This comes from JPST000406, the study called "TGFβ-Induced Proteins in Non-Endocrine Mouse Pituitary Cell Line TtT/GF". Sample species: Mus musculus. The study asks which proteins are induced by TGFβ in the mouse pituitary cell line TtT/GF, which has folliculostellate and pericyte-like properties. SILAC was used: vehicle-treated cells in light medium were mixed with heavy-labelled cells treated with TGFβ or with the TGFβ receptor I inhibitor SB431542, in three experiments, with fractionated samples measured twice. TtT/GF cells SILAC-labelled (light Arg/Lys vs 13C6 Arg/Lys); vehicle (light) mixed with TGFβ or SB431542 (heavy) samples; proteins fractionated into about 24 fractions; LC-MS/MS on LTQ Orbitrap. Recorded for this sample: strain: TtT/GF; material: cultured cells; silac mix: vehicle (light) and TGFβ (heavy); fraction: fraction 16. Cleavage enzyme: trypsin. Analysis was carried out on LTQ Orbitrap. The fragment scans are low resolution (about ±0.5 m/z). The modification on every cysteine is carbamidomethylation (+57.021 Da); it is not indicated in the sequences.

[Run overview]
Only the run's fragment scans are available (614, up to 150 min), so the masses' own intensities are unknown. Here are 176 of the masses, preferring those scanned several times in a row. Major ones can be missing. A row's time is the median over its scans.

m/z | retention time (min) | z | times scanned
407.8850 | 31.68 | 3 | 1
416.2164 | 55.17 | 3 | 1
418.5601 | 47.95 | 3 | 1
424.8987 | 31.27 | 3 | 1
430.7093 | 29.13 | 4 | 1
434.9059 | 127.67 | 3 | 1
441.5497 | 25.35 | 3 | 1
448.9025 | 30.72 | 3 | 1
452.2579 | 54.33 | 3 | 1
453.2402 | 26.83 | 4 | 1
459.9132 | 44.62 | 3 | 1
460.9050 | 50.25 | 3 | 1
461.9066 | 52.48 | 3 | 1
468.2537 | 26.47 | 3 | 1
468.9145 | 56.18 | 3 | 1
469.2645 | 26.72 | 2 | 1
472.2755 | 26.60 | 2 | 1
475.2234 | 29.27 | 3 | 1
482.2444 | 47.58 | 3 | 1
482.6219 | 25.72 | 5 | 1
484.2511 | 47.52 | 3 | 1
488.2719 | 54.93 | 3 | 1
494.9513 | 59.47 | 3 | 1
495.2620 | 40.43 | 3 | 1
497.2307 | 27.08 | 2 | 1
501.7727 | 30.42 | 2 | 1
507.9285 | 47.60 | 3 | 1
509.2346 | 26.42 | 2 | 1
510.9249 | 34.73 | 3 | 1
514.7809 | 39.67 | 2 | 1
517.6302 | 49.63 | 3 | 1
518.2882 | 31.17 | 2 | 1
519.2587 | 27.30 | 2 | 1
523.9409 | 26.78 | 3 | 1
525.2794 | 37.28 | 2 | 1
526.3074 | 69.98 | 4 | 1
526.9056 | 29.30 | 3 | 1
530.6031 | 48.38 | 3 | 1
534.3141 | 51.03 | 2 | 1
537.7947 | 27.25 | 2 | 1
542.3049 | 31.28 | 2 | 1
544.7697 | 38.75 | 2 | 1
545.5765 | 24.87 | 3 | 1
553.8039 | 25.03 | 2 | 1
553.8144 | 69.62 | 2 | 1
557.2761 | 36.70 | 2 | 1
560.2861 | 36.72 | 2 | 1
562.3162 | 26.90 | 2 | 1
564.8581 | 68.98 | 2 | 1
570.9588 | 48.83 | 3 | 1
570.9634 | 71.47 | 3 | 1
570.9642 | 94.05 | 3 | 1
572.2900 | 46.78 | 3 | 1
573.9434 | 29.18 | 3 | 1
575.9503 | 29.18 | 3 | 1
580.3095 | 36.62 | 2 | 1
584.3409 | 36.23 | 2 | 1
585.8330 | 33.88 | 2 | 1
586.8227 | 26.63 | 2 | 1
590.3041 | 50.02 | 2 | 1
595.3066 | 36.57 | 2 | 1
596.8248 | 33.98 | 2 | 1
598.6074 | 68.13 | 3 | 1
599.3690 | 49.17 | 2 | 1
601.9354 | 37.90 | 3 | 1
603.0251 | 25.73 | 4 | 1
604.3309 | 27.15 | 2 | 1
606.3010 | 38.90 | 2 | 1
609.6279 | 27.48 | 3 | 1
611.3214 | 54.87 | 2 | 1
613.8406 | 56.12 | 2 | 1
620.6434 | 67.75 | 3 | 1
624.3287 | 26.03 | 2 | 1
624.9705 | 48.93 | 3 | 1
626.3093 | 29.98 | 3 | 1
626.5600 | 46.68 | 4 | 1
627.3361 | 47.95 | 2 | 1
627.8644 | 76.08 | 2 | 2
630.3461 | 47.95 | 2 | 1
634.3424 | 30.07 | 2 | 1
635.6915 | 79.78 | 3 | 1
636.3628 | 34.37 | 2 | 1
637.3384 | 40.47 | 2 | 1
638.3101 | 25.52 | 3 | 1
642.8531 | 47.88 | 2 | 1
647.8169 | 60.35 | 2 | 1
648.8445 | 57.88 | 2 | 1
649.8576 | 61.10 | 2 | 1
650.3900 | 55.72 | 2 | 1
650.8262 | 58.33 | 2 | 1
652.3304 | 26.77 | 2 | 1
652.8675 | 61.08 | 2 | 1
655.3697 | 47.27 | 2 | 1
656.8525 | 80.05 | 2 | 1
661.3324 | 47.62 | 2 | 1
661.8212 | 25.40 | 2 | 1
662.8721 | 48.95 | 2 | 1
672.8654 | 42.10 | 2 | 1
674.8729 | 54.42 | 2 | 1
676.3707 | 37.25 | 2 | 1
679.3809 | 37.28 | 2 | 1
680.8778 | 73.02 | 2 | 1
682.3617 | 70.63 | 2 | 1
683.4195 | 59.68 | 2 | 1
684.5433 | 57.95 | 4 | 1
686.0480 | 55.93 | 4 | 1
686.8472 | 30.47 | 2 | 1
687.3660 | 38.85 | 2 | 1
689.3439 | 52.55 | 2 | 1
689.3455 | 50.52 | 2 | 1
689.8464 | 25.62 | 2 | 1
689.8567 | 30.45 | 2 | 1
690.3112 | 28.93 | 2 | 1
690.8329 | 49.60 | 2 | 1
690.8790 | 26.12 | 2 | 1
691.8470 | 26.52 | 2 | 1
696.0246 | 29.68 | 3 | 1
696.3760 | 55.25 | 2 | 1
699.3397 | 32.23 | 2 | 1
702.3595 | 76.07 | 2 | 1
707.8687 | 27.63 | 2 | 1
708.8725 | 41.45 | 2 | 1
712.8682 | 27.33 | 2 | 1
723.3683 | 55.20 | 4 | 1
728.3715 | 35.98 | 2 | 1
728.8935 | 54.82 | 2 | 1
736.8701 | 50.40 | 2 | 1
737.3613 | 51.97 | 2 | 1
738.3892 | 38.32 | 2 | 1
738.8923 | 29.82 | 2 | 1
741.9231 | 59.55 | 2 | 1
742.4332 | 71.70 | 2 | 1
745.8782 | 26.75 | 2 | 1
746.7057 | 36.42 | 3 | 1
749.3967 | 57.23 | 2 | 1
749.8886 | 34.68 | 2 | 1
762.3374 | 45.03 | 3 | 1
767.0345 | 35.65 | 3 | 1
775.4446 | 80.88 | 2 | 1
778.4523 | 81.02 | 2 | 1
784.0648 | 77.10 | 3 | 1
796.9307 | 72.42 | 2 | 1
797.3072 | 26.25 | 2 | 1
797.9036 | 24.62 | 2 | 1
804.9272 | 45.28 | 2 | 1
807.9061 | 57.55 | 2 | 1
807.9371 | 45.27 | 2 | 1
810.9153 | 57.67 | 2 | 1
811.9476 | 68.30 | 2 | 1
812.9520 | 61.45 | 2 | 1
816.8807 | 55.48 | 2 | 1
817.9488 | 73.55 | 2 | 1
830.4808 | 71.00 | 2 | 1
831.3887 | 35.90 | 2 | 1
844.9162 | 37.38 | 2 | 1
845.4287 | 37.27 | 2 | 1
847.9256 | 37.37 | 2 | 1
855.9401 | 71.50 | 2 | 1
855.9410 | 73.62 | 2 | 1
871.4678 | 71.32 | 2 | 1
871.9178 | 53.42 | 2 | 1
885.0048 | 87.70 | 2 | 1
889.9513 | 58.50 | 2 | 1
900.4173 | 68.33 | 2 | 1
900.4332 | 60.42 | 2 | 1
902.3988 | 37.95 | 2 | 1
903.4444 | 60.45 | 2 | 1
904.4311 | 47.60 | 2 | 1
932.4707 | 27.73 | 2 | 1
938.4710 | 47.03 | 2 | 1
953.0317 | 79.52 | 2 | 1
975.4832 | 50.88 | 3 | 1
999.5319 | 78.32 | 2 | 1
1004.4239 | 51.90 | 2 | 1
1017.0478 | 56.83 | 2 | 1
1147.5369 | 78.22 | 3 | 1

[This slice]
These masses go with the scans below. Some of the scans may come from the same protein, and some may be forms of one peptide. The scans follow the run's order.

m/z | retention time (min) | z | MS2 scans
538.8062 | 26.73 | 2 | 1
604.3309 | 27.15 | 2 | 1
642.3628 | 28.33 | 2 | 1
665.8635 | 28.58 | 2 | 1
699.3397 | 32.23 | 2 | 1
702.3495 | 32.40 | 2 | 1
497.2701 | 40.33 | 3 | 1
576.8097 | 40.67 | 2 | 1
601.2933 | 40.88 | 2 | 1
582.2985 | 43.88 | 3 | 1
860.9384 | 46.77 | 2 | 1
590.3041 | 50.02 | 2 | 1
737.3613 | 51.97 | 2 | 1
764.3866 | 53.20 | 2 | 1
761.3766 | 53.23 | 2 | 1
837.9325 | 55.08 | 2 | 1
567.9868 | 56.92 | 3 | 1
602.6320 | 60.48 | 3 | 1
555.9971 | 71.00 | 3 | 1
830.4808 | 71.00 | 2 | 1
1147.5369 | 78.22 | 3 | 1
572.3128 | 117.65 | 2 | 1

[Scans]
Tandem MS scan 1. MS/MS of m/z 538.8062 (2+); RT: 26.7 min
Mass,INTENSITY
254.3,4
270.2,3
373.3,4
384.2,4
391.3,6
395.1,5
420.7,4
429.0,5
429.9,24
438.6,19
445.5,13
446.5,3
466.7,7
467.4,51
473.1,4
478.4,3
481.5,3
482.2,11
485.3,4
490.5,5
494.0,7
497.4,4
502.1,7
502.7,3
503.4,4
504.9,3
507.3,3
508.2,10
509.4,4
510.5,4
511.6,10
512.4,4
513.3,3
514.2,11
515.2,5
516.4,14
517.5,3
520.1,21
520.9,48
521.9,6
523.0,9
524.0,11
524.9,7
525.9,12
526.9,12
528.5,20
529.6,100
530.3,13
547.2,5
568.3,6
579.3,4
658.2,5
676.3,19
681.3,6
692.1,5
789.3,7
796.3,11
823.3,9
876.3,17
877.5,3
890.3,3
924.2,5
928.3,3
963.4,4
Top hit: LSSLEGVHTK[Label:13C(6)]
Est. probability: 99%
Close rivals: none close
Source protein: Nischarin (Nisch, Q80TM9)
Marked peaks: 529.6 p-H2O++; 429.9 y8-H2O++; 676.3 y6+; 438.6 y8++; 876.3 y8+; 482.2 y9++; 823.3 b8+; 789.3 y7+; 391.3 y3+; 547.2 y5+; 963.4 y9+

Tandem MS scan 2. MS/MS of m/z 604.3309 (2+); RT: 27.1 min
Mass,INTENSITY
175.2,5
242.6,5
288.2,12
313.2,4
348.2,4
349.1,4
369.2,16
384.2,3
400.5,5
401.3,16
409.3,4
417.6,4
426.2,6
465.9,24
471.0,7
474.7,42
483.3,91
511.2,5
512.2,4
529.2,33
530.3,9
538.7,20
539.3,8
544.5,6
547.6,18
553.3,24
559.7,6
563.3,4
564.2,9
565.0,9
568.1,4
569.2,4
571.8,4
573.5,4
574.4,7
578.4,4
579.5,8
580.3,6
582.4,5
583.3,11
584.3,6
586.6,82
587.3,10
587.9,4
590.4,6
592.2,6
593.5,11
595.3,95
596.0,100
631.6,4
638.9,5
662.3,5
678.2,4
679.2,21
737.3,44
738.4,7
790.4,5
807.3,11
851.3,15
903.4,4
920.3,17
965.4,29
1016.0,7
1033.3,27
Top hit: LENNHAQLLR
Est. probability: 99%
Close rivals: none close
Source protein: Caveolae-associated protein 2 (Cavin2, Q63918)
Marked peaks: 595.3 p-H2O++; 483.3 y8++; 737.3 y6+; 529.2 y4+; 965.4 y8+; 1033.3 b9+; 679.2 b6+; 538.7 y9-H2O++; 547.6 y9++; 920.3 b8+; 369.2 y6++; 401.3 y3+; 851.3 y7+; 288.2 y2+; 807.3 b7+; 583.3 y5-NH3+; 530.3 y4+ iso1; 738.4 y6+ iso1; 471.0 b4+; 426.2 y7++; 662.3 b6-NH3+; 511.2 y4-H2O+; 790.4 b7-NH3+; 903.4 b8-NH3+; 384.2 y3-NH3+

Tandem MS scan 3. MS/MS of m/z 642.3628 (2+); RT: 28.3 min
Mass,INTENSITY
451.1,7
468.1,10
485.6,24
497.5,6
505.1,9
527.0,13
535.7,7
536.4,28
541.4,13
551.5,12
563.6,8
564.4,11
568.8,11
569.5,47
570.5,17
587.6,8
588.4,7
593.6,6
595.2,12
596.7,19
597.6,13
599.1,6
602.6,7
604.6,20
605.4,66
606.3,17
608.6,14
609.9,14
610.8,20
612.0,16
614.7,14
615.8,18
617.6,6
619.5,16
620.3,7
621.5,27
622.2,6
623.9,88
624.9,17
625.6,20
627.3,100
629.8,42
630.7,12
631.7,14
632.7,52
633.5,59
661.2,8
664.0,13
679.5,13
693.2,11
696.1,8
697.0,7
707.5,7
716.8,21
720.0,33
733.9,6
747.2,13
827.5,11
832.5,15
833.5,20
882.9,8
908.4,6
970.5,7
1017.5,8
Top hit: VLTHIDHSLSR[Label:13C(6)]
Est. probability: 99%
Close rivals: none close
Source protein: Methionine--tRNA ligase, cytoplasmic (Mars1, Q68FL6)
Marked peaks: 605.4 y5+; 633.5 p-H2O++; 536.4 y9++ or a5+; 833.5 y7+; 606.3 y5+ iso1; 679.5 b6+; 564.4 b5+; 970.5 y8+

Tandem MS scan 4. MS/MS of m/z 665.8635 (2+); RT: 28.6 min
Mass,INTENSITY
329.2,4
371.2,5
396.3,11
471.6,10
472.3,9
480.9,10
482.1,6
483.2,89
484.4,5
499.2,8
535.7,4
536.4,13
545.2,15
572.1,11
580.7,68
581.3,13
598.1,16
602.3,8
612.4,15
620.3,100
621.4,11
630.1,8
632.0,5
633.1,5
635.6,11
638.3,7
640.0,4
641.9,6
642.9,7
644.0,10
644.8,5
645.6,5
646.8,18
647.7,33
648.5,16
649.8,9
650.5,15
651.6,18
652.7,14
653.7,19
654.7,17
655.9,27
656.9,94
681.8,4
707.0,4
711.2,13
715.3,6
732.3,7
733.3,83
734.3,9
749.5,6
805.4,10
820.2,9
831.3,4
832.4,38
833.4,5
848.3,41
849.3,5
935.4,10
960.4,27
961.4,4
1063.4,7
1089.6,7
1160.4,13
Top hit: AVAEQVLHSQSR[Label:13C(6)]
Est. probability: 99%
Close rivals: none close
Source protein: OTU domain-containing protein 4 (Otud4, B2RRE7)
Marked peaks: 620.3 y5+; 656.9 p-H2O++; 483.2 y4+; 733.3 y6+; 580.7 y10++; 848.3 b8+; 832.4 y7+; 960.4 y8+; 598.1 b6+; 545.2 y9++; 711.2 b7+; 1160.4 y10+; 621.4 y5+ iso1; 480.9 y8++; 935.4 b9+; 734.3 y6+ iso1; 602.3 y5-H2O+; 499.2 b5+; 1089.6 y9+; 1063.4 b10+; 715.3 y6-H2O+; 482.1 b5-NH3+; 833.4 y7+ iso1; 371.2 b4+; 849.3 b8+ iso1; 484.4 y4+ iso1; 831.3 b8-NH3+; 961.4 y8+ iso1

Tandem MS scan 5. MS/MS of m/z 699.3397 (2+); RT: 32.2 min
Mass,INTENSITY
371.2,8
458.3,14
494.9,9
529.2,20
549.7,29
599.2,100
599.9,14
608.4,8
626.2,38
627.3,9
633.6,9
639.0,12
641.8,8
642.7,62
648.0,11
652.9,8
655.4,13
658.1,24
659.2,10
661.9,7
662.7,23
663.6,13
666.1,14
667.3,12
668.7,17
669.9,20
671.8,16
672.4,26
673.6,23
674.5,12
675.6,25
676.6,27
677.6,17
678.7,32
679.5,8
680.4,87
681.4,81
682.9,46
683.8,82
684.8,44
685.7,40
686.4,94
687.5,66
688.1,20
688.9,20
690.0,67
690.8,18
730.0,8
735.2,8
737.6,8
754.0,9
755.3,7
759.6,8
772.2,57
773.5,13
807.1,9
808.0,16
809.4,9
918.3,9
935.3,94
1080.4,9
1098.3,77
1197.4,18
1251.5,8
Top hit: ISVYYNEASSHK
Est. probability: 99%
Close rivals: none close
Source protein: Tubulin beta-3 chain (Tubb3, Q9ERD7)
Marked peaks: 599.2 y10++; 935.3 y8+; 1098.3 y9+; 690.0 p-H2O++; 642.7 y11++; 772.2 y7+; 626.2 b5+; 549.7 y9++; 658.1 y6+; 529.2 y5+; 1197.4 y10+; 659.2 y6+ iso1; 918.3 y8-NH3+; 627.3 b5+ iso1; 1080.4 y9-H2O+; 371.2 y3+; 608.4 b5-H2O+; 1251.5 b11+; 755.3 y7-NH3+

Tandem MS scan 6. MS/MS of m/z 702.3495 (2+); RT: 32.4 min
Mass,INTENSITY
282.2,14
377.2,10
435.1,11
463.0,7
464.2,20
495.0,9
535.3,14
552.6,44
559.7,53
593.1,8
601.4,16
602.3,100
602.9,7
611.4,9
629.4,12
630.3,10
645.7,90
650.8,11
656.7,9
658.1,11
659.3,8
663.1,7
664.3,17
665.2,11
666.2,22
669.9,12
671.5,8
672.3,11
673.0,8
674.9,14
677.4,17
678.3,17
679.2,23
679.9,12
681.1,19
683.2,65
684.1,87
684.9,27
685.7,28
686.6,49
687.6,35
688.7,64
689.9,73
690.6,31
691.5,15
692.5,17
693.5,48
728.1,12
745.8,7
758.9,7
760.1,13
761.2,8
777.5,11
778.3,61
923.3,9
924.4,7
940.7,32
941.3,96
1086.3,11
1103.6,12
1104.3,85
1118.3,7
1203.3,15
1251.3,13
Compared with scan 5, this peptide measures about 6.02 Da heavier. The peaks in common include that scan's b11+. Moved by the same mass: scan 5's y3+ to 377.2, y5+ to 535.3, y6+ to 664.3, y7+ to 778.3, y8+ to 941.3.
Top hit: ISVYYNEASSHK[Label:13C(6)]
Est. probability: 99%
Close rivals: none close
Source protein: Tubulin beta-3 chain (Tubb3, Q9ERD7)
Marked peaks: 602.3 y10++; 941.3 y8+; 645.7 y11++; 1104.3 y9+; 778.3 y7+; 693.5 p-H2O++; 552.6 y9++; 464.2 y4+; 664.3 y6+; 1203.3 y10+; 282.2 b3-H2O+; 535.3 y5+; 1251.3 b11+; 435.1 a4+; 377.2 y3+; 923.3 b8-NH3+ or y8-H2O+

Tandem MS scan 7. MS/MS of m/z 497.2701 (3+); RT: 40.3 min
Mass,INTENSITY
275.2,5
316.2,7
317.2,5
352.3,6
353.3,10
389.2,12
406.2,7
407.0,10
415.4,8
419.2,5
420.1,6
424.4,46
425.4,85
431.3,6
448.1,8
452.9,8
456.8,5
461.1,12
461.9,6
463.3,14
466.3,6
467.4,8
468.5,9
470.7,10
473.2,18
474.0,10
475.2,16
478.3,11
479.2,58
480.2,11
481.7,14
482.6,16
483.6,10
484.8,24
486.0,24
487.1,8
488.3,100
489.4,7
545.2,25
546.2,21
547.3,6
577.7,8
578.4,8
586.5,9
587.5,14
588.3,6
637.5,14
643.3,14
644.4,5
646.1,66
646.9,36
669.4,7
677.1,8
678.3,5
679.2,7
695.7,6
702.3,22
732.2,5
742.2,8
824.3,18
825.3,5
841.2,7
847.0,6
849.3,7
Top hit: VVHHLGPATDFYK[Label:13C(6)]
Est. probability: 99%
Close rivals: none close
Source protein: SEC24 homolog B, COPII coat complex component (Sec24b, Q80ZX0)
Marked peaks: 646.1 y11++; 424.4 y7++; 473.2 b4+; 643.3 b6+; 463.3 y3+; 452.9 y8++; 577.7 y10++; 669.4 b12++; 406.2 b8++; 679.2 y5+; 316.2 y2+; 644.4 b6+ iso1; 456.8 b9++

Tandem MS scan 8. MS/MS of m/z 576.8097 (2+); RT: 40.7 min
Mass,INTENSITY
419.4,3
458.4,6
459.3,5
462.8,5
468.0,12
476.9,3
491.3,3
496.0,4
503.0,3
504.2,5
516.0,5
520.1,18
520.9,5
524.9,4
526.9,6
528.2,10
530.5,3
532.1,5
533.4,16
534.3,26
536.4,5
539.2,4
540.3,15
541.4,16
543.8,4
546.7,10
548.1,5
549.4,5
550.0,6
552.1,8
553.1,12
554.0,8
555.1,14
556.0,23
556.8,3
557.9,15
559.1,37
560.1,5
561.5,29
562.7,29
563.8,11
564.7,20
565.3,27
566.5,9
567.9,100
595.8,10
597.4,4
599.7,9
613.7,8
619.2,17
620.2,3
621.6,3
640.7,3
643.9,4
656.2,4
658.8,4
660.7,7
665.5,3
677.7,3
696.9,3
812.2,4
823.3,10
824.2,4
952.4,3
Top hit: LSEGFSIHTR[Label:13C(6)]
Est. probability: 95%
Close rivals: none close
Source protein: Proteasome subunit beta type-1 (Psmb1, O09061)
Marked peaks: 567.9 p-H2O++; 534.3 b5+; 520.1 y9++; 619.2 y5+; 823.3 y7+; 824.2 y7+ iso1; 620.2 y5+ iso1; 952.4 y8+

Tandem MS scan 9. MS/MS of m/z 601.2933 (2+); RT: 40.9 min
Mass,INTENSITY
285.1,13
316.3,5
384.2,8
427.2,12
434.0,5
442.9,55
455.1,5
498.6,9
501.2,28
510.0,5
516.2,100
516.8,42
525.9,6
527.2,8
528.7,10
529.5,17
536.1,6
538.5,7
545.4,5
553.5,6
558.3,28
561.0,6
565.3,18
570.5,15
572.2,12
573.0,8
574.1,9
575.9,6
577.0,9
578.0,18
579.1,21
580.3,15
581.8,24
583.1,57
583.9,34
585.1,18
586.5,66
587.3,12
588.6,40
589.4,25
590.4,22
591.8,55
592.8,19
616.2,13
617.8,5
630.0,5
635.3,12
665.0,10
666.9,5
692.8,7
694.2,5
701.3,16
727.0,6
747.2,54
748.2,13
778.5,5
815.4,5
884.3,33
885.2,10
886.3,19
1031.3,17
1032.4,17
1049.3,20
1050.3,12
Top hit: AVFHMDNAYK[Label:13C(6)]
Est. probability: 99%
Close rivals: none close
Source protein: Xanthine dehydrogenase/oxidase (Xdh, Q00519)
Marked peaks: 516.2 y8++; 442.9 y7++; 747.2 y6+; 884.3 y7+; 501.2 y4+; 1049.3 b9+; 886.3 b8+; 1031.3 y8+; 701.3 b6+; 616.2 y5+; 748.2 y6+ iso1; 1050.3 b9+ iso1; 427.2 a4+; 885.2 y7+ iso1; 455.1 b4+; 815.4 b7+

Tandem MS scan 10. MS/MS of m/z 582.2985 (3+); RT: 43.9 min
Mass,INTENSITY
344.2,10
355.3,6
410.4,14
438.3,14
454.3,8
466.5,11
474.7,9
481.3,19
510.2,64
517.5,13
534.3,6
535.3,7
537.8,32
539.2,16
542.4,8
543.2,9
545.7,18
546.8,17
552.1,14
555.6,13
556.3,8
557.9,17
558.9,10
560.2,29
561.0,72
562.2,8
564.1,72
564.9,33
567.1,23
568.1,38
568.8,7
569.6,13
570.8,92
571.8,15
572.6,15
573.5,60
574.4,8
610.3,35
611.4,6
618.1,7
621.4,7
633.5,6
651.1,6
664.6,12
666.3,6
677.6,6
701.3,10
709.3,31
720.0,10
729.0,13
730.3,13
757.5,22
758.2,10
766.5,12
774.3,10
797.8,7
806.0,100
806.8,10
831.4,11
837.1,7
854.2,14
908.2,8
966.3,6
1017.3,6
Top hit: K[Label:13C(6)]PGQSFQEQVEHYR[Label:13C(6)]
Est. probability: 99%
Close rivals: none close
Source protein: U2 snRNP-associated SURP motif-containing protein (U2surp, Q6NV83)
Marked peaks: 806.0 y13++; 568.1 b10++; 610.3 y4+; 537.8 y13+++; 709.3 y5+; 757.5 y12++; 481.3 y3+; 729.0 y11++; 701.3 b12++; 344.2 y2+; 908.2 b8+; 621.4 y9++; 611.4 y4+ iso1; 355.3 y5++; 966.3 y7+

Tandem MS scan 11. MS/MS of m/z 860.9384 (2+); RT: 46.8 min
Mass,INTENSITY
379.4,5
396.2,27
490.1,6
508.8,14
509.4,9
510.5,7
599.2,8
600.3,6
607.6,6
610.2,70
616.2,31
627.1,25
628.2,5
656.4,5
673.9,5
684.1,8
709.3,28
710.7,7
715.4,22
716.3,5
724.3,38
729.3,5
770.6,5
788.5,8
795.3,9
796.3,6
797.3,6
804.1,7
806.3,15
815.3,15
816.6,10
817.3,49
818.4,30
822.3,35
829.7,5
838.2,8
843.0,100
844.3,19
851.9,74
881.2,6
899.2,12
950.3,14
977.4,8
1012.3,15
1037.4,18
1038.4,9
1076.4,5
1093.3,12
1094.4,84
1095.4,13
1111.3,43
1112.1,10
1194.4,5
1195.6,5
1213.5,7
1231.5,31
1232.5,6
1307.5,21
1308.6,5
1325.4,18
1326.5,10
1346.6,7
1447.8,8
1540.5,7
Top hit: LCTDHGSQLVTITNR[Label:13C(6)]
Est. probability: 99%
Close rivals: none close
Source protein: C-type mannose receptor 2 (Mrc2, Q64449)
Marked peaks: 1094.4 y10+; 851.9 p-H2O++; 610.2 y5+; 1111.3 b10+; 724.3 y13++; 822.3 y7+; 616.2 y11++; 1231.5 y11+; 709.3 y6+; 396.2 y3+; 627.1 b5+; 715.4 y13-H2O++; 1307.5 b12-H2O+; 1037.4 y9+; 1325.4 b12+; 1012.3 b9+; 950.3 y8+; 1095.4 y10+ iso1; 1093.3 b10-H2O+; 899.2 b8+; 1326.5 b12+ iso1; 795.3 y14-H2O++; 1038.4 y9+ iso1; 684.1 b6+; 1540.5 b14+; 1213.5 y11-H2O+; 1346.6 y12+; 490.1 b4+; 881.2 b8-H2O+; 1232.5 y11+ iso1; 1076.4 y10-H2O+; 1194.4 b11-H2O+; 1308.6 b12-H2O+ iso1; 628.2 b5+ iso1

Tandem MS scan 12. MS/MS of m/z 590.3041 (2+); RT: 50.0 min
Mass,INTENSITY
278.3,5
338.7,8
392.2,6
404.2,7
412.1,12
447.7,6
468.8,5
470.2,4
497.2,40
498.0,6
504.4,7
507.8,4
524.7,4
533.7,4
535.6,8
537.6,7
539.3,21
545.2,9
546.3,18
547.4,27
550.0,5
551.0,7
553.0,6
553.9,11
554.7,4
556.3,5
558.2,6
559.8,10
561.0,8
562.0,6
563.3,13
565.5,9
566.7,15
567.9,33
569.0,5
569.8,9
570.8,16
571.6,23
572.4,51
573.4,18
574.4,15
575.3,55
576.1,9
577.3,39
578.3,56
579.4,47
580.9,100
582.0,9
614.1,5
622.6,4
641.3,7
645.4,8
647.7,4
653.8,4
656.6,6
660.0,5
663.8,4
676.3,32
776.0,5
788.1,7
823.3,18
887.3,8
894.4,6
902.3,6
Top hit: ADVAFHFNPR[Label:13C(6)]
Est. probability: 99%
Close rivals: none close
Source protein: Galectin-4 (Lgals4, Q8K419) (or a close relative)
Marked peaks: 580.9 p-H2O++; 497.2 y8++; 676.3 y5+; 539.3 y4+; 823.3 y6+; 412.1 y6++; 504.4 b5+; 641.3 b6+; 392.2 y3+; 894.4 y7+; 902.3 b8+; 278.3 y2+

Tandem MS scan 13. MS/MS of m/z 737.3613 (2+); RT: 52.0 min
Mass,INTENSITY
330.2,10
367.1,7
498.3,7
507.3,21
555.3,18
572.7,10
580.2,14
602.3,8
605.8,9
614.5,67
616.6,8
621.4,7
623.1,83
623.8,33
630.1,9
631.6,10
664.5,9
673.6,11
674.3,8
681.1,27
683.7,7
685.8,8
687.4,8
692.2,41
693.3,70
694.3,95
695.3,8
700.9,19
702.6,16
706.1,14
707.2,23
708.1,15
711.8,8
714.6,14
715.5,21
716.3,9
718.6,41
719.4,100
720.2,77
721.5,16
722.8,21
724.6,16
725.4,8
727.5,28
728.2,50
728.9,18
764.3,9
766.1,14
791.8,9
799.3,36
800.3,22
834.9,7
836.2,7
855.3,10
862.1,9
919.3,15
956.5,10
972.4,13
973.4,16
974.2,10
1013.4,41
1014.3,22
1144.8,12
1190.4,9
Top hit: IDTMGTYHGMTLK[Label:13C(6)]
Est. probability: 99%
Close rivals: none close
Source protein: Parafibromin (Cdc73, Q8JZM7)
Marked peaks: 623.1 y11++; 728.2 p-H2O++; 692.2 y6+; 1013.4 y9+; 1014.3 y9+ iso1; 507.3 y9++; 555.3 y5+; 919.3 b8+; 855.3 y7+; 572.7 y10++; 956.5 y8+; 330.2 b3+; 764.3 b7-H2O+; 1190.4 b11-H2O+; 674.3 y6-H2O+; 498.3 y4+; 367.1 y3+

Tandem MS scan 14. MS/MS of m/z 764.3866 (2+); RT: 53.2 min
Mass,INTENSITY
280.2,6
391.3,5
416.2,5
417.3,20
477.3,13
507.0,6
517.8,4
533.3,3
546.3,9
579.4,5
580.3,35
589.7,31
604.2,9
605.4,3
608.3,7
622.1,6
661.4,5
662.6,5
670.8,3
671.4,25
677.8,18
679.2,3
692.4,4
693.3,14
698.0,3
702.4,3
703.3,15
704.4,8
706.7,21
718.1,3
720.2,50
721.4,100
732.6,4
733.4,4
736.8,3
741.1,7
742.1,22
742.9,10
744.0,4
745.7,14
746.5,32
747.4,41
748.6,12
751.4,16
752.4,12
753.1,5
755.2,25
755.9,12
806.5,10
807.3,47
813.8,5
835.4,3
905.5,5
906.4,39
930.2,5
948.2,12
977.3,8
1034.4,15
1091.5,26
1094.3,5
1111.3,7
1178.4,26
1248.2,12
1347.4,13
Top hit: DAYSGGAVNLYHVR[Label:13C(6)]
Est. probability: 99%
Close rivals: none close
Source protein: Proteasome subunit beta type-5 (Psmb5, O55234)
Marked peaks: 721.4 b8+; 807.3 y6+; 906.4 y7+; 580.3 y4+; 589.7 y11++; 1091.5 y10+; 1178.4 y11+; 671.4 y12++; 755.2 p-H2O++; 706.7 y13++; 417.3 y3+; 1034.4 y9+; 703.3 b8-H2O+; 693.3 y5+; 1347.4 b13+; 948.2 b10+; 1248.2 b12+; 604.2 b7-H2O+; 546.3 y10++; 977.3 y8+; 704.4 b8-H2O+ iso1; 1111.3 b11+; 622.1 b7+; 280.2 y2+; 930.2 b10-H2O+; 1094.3 b11-NH3+; 517.8 y9++; 835.4 b9+; 605.4 b7-H2O+ iso1; 533.3 b6-H2O+

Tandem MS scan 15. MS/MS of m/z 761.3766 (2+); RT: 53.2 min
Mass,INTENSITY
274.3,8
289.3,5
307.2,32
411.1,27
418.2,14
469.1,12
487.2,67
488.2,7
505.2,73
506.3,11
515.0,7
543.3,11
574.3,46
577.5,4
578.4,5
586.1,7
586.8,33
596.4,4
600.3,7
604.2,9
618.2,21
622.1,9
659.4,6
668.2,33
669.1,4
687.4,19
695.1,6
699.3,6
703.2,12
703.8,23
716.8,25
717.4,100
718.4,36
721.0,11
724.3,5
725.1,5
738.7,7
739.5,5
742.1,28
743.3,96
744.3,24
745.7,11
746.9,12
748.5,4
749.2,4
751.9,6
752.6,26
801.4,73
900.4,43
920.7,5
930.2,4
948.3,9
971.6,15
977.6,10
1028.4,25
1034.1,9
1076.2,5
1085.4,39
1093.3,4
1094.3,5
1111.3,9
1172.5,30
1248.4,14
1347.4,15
Relative to scan 14, this peptide measures about 6.02 Da lighter. Recurring here: that scan's b7+, b8+, b10+, b11+, b12+ and b13+. Moved by the same mass: that scan's y2+ to 274.3, y3+ to 411.1, y4+ to 574.3, y5+ to 687.4, y6+ to 801.4.
Top hit: DAYSGGAVNLYHVR
Est. probability: 99%
Close rivals: none close
Source protein: Proteasome subunit beta type-5 (Psmb5, O55234)
Marked peaks: 801.4 y6+; 574.3 y4+; 900.4 y7+; 1085.4 y10+; 586.8 y11++; 668.2 y12++; 1172.5 y11+; 411.1 y3+; 752.6 p-H2O++; 1028.4 y9+; 703.8 y13++; 687.4 y5+; 971.6 y8+; 1347.4 b13+; 1248.4 b12+; 703.2 b8-H2O+; 543.3 y10++; 721.0 b8+; 622.1 b7+; 948.3 b10+; 604.2 b7-H2O+; 1111.3 b11+; 274.3 y2+; 515.0 y9++; 659.4 y12-H2O++; 1094.3 b11-NH3+; 930.2 b10-H2O+; 1093.3 b11-H2O+

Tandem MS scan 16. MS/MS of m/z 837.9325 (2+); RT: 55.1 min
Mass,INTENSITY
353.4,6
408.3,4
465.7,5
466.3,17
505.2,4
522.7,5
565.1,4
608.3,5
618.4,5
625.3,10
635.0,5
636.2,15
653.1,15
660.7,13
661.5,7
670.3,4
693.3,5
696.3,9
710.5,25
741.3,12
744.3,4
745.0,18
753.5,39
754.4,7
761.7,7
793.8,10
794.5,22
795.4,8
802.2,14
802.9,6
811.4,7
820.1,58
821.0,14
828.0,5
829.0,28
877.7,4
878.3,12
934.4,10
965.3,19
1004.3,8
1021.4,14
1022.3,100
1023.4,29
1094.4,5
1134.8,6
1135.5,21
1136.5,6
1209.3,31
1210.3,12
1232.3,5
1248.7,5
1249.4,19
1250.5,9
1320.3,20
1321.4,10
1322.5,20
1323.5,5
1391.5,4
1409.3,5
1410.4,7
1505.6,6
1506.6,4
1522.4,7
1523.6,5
Top hit: APSVANIGSHCDLSLK[Label:13C(6)]
Est. probability: 99%
Close rivals: none close
Source protein: Filamin-A (Flna, Q8BTM8)
Marked peaks: 1022.3 y9+; 753.5 y14++; 1209.3 b12+; 1023.4 y9+ iso1; 829.0 p-H2O++; 710.5 y13++ or b8+; 1135.5 y10+; 1322.5 b13+; 1320.3 y12+; 965.3 y8+; 1249.4 y11+; 466.3 y4+; 636.2 b7-NH3+; 653.1 b7+; 802.2 y15++; 660.7 y12++; 1210.3 b12+ iso1; 878.3 y7+; 741.3 y6+; 625.3 a7+ or y11++; 1321.4 y12+ iso1; 934.4 b10+; 1250.5 y11+ iso1; 1004.3 y9-H2O+; 1522.4 b15+; 1505.6 b15-NH3+; 1136.5 y10+ iso1; 1323.5 b13+ iso1; 693.3 b8-NH3+; 1232.3 y11-NH3+; 1094.4 b11+; 1523.6 b15+ iso1; 408.3 b5-H2O+; 1391.5 b14-H2O+

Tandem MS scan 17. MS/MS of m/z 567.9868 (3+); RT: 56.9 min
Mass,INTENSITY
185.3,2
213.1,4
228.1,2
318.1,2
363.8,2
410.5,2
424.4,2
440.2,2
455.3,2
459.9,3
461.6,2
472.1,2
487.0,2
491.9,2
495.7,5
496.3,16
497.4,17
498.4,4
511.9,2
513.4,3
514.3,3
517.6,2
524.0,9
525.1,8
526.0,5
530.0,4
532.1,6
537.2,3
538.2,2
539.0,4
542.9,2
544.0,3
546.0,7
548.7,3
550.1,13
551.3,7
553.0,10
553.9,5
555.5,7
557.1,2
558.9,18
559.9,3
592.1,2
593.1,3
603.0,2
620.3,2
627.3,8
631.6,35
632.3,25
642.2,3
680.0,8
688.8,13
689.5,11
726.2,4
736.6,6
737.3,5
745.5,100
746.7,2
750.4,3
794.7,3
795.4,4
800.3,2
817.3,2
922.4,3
Top hit: IVLNPDKPVVEWHR
Est. probability: 90%
Close rivals: none close
Marked peaks: 745.5 y12++; 631.6 y10++; 497.4 y12+++; 688.8 y11++; 627.3 y4+; 213.1 b2+; 922.4 y7+; 537.2 b5+; 603.0 b11++; 440.2 b4+

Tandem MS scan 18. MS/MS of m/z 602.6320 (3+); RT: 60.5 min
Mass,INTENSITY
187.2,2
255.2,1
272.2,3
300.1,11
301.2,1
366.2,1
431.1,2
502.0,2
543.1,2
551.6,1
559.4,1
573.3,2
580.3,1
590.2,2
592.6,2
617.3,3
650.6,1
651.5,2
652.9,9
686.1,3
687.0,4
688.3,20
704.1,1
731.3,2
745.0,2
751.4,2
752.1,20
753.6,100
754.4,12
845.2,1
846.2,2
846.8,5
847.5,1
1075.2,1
Top hit: LWMAAMQQDPVASSHK[Label:13C(6)]
Est. probability: 99%
Close rivals: none close
Source protein: Glutathione S-transferase omega-1 (Gsto1, O09131)
Marked peaks: 753.6 y14++; 688.3 y13++; 300.1 b2+; 652.9 y12++; 846.8 y15++; 686.1 b6-H2O+; 731.3 y7+; 846.2 y8+

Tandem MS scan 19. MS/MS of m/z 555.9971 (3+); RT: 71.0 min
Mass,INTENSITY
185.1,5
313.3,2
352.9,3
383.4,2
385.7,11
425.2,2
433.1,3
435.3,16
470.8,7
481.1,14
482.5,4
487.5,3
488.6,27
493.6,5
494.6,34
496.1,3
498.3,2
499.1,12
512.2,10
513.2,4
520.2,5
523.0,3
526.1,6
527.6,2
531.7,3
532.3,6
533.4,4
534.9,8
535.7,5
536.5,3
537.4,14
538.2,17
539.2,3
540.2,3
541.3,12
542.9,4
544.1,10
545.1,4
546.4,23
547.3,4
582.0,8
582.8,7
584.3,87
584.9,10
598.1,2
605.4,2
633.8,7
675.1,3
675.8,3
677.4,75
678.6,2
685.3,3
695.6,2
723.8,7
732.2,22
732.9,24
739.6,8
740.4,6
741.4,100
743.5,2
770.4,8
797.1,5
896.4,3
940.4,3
Top hit: ALQSVVQAVPLHELR[Label:13C(6)]
Est. probability: 99%
Close rivals: none close
Source protein: 26S proteasome non-ATPase regulatory subunit 5 (Psmd5, Q8BJY1)
Marked peaks: 741.4 y13++; 584.3 y10++; 677.4 y12++; 494.6 y13+++; 488.6 b10-H2O++ or y13-H2O+++; 435.3 y7++; 481.1 b5-H2O+; 499.1 b5+; 385.7 y6++; 534.9 y9++; 770.4 y6+; 470.8 y8++; 185.1 b2+

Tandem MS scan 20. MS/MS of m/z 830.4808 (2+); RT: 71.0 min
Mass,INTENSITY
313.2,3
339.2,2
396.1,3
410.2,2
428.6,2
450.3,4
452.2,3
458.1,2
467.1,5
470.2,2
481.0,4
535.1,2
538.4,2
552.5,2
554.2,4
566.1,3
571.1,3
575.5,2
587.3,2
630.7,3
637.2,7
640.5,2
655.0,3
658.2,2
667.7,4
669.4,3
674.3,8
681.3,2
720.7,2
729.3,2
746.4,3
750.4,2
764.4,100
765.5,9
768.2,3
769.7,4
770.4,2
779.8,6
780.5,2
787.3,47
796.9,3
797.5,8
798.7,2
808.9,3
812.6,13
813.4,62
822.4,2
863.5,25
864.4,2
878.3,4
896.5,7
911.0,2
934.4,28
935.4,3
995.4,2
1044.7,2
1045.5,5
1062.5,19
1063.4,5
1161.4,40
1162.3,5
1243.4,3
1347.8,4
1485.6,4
Top hit: ALQSVVQAVPLHELR
Est. probability: 99%
Close rivals: none close
Source protein: 26S proteasome non-ATPase regulatory subunit 5 (Psmd5, Q8BJY1)
Marked peaks: 764.4 y6+; 1161.4 y10+; 934.4 y8+; 863.5 y7+; 1062.5 y9+; 765.5 y6+ iso1; 674.3 y12++; 797.5 b8+; 896.5 b9+; 1162.3 y10+ iso1; 1045.5 y9-NH3+; 1063.4 y9+ iso1; 878.3 b9-H2O+; 1485.6 b14+; 554.2 y4+; 1347.8 y12+; 313.2 b3+; 746.4 y6-H2O+; 935.4 y8+ iso1; 864.4 y7+ iso1

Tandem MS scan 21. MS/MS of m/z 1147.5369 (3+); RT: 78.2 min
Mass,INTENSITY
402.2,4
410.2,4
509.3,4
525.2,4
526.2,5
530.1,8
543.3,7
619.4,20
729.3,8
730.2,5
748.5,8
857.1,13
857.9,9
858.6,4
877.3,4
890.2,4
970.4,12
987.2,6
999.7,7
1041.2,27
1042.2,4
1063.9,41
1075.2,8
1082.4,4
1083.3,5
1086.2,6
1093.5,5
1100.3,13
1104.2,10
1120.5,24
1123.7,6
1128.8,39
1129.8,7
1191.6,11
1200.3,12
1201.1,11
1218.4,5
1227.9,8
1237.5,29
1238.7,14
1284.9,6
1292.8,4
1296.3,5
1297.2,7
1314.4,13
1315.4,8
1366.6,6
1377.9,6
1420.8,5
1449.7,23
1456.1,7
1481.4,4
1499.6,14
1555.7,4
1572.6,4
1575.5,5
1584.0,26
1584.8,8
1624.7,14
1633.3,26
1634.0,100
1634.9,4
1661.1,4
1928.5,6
Top hit: GNNSAVGSNADLTIEEDEEEEPVALQQAQQVR
Est. probability: 99%
Close rivals: none close
Source protein: Caveolae-associated protein 2 (Cavin2, Q63918)
Marked peaks: 1634.0 b31++; 1063.9 y18++; 1237.5 y11+; 1041.2 y9+; 1584.0 b30++; 1120.5 y19++; 1449.7 y26++; 619.4 y11++; 1499.6 y27++; 1624.7 y14+; 1100.3 b12+; 857.1 y7+; 1314.4 b14+; 1200.3 b23++; 970.4 y8+; 1227.9 y21++; 729.3 y6+; 530.1 y4+; 1315.4 b14+ iso1; 1456.1 b28++; 1377.9 y24++; 1366.6 y12+; 1284.9 y22++; 987.2 b11+; 1083.3 b12-NH3+; 1093.5 b21-H2O++; 1572.6 b16+; 1042.2 y9+ iso1; 402.2 y3+; 877.3 y15++

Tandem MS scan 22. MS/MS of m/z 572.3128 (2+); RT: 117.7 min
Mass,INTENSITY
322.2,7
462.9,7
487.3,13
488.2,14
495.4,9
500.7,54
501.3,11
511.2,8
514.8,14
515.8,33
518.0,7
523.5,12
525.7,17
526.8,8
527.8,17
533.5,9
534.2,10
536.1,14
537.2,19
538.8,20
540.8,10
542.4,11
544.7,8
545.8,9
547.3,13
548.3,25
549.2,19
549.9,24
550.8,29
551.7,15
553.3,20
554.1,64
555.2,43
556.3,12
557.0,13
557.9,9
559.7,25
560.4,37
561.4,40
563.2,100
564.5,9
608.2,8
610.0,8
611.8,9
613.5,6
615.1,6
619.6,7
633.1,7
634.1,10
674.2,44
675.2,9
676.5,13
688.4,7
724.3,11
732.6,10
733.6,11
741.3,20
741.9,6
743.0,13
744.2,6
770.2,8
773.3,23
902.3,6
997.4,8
Top hit: IGAEVYHNLK
Est. probability: 90%
Close rivals: none close
Source protein: Alpha-enolase (Eno1, P17182)
Marked peaks: 563.2 p-H2O++; 674.2 y5+; 515.8 y9++; 773.3 y6+; 487.3 y8++; 675.2 y5+ iso1; 997.4 b9+; 511.2 y4+; 770.2 b7+; 633.1 b6+

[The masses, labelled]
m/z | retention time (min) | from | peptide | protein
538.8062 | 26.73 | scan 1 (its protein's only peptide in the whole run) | LSSLEGVHTK[Label:13C(6)] | Nisch (rests on one peptide)
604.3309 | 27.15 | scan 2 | LENNHAQLLR | Cavin2
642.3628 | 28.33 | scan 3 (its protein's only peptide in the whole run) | VLTHIDHSLSR[Label:13C(6)] | Mars1 (rests on one peptide)
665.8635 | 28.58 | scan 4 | AVAEQVLHSQSR[Label:13C(6)] | Otud4
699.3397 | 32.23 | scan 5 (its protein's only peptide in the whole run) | ISVYYNEASSHK | Tubb3 (rests on one peptide)
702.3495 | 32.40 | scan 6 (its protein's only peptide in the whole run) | ISVYYNEASSHK[Label:13C(6)] | Tubb3 (rests on one peptide)
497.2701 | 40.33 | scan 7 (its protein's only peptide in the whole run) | VVHHLGPATDFYK[Label:13C(6)] | Sec24b (rests on one peptide)
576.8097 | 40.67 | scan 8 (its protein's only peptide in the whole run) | LSEGFSIHTR[Label:13C(6)] | Psmb1 (rests on one peptide)
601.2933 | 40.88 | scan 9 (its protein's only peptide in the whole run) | AVFHMDNAYK[Label:13C(6)] | Xdh (rests on one peptide)
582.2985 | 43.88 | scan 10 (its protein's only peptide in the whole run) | K[Label:13C(6)]PGQSFQEQVEHYR[Label:13C(6)] | U2surp (rests on one peptide)
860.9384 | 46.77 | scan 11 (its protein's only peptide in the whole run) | LCTDHGSQLVTITNR[Label:13C(6)] | Mrc2 (rests on one peptide)
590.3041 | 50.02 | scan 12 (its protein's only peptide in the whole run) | ADVAFHFNPR[Label:13C(6)] | Lgals4 (or a close relative) (rests on one peptide)
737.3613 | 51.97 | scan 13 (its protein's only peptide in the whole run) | IDTMGTYHGMTLK[Label:13C(6)] | Cdc73 (rests on one peptide)
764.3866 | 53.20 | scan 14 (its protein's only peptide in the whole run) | DAYSGGAVNLYHVR[Label:13C(6)] | Psmb5 (rests on one peptide)
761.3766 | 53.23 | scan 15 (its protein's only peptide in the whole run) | DAYSGGAVNLYHVR | Psmb5 (rests on one peptide)
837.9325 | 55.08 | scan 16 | APSVANIGSHCDLSLK[Label:13C(6)] | Flna
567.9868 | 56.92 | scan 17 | IVLNPDKPVVEWHR | -
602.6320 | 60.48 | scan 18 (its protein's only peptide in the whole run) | LWMAAMQQDPVASSHK[Label:13C(6)] | Gsto1 (rests on one peptide)
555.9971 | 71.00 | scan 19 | ALQSVVQAVPLHELR[Label:13C(6)] | Psmd5
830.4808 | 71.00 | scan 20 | ALQSVVQAVPLHELR | Psmd5
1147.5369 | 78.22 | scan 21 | GNNSAVGSNADLTIEEDEEEEPVALQQAQQVR | Cavin2
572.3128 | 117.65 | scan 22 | IGAEVYHNLK | Eno1

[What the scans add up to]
- Scans 2 and 21: 2 peptides of Caveolae-associated protein 2 (Cavin2, Q63918). These scans cover residues 142-151 and 356-387 of its 418 residues.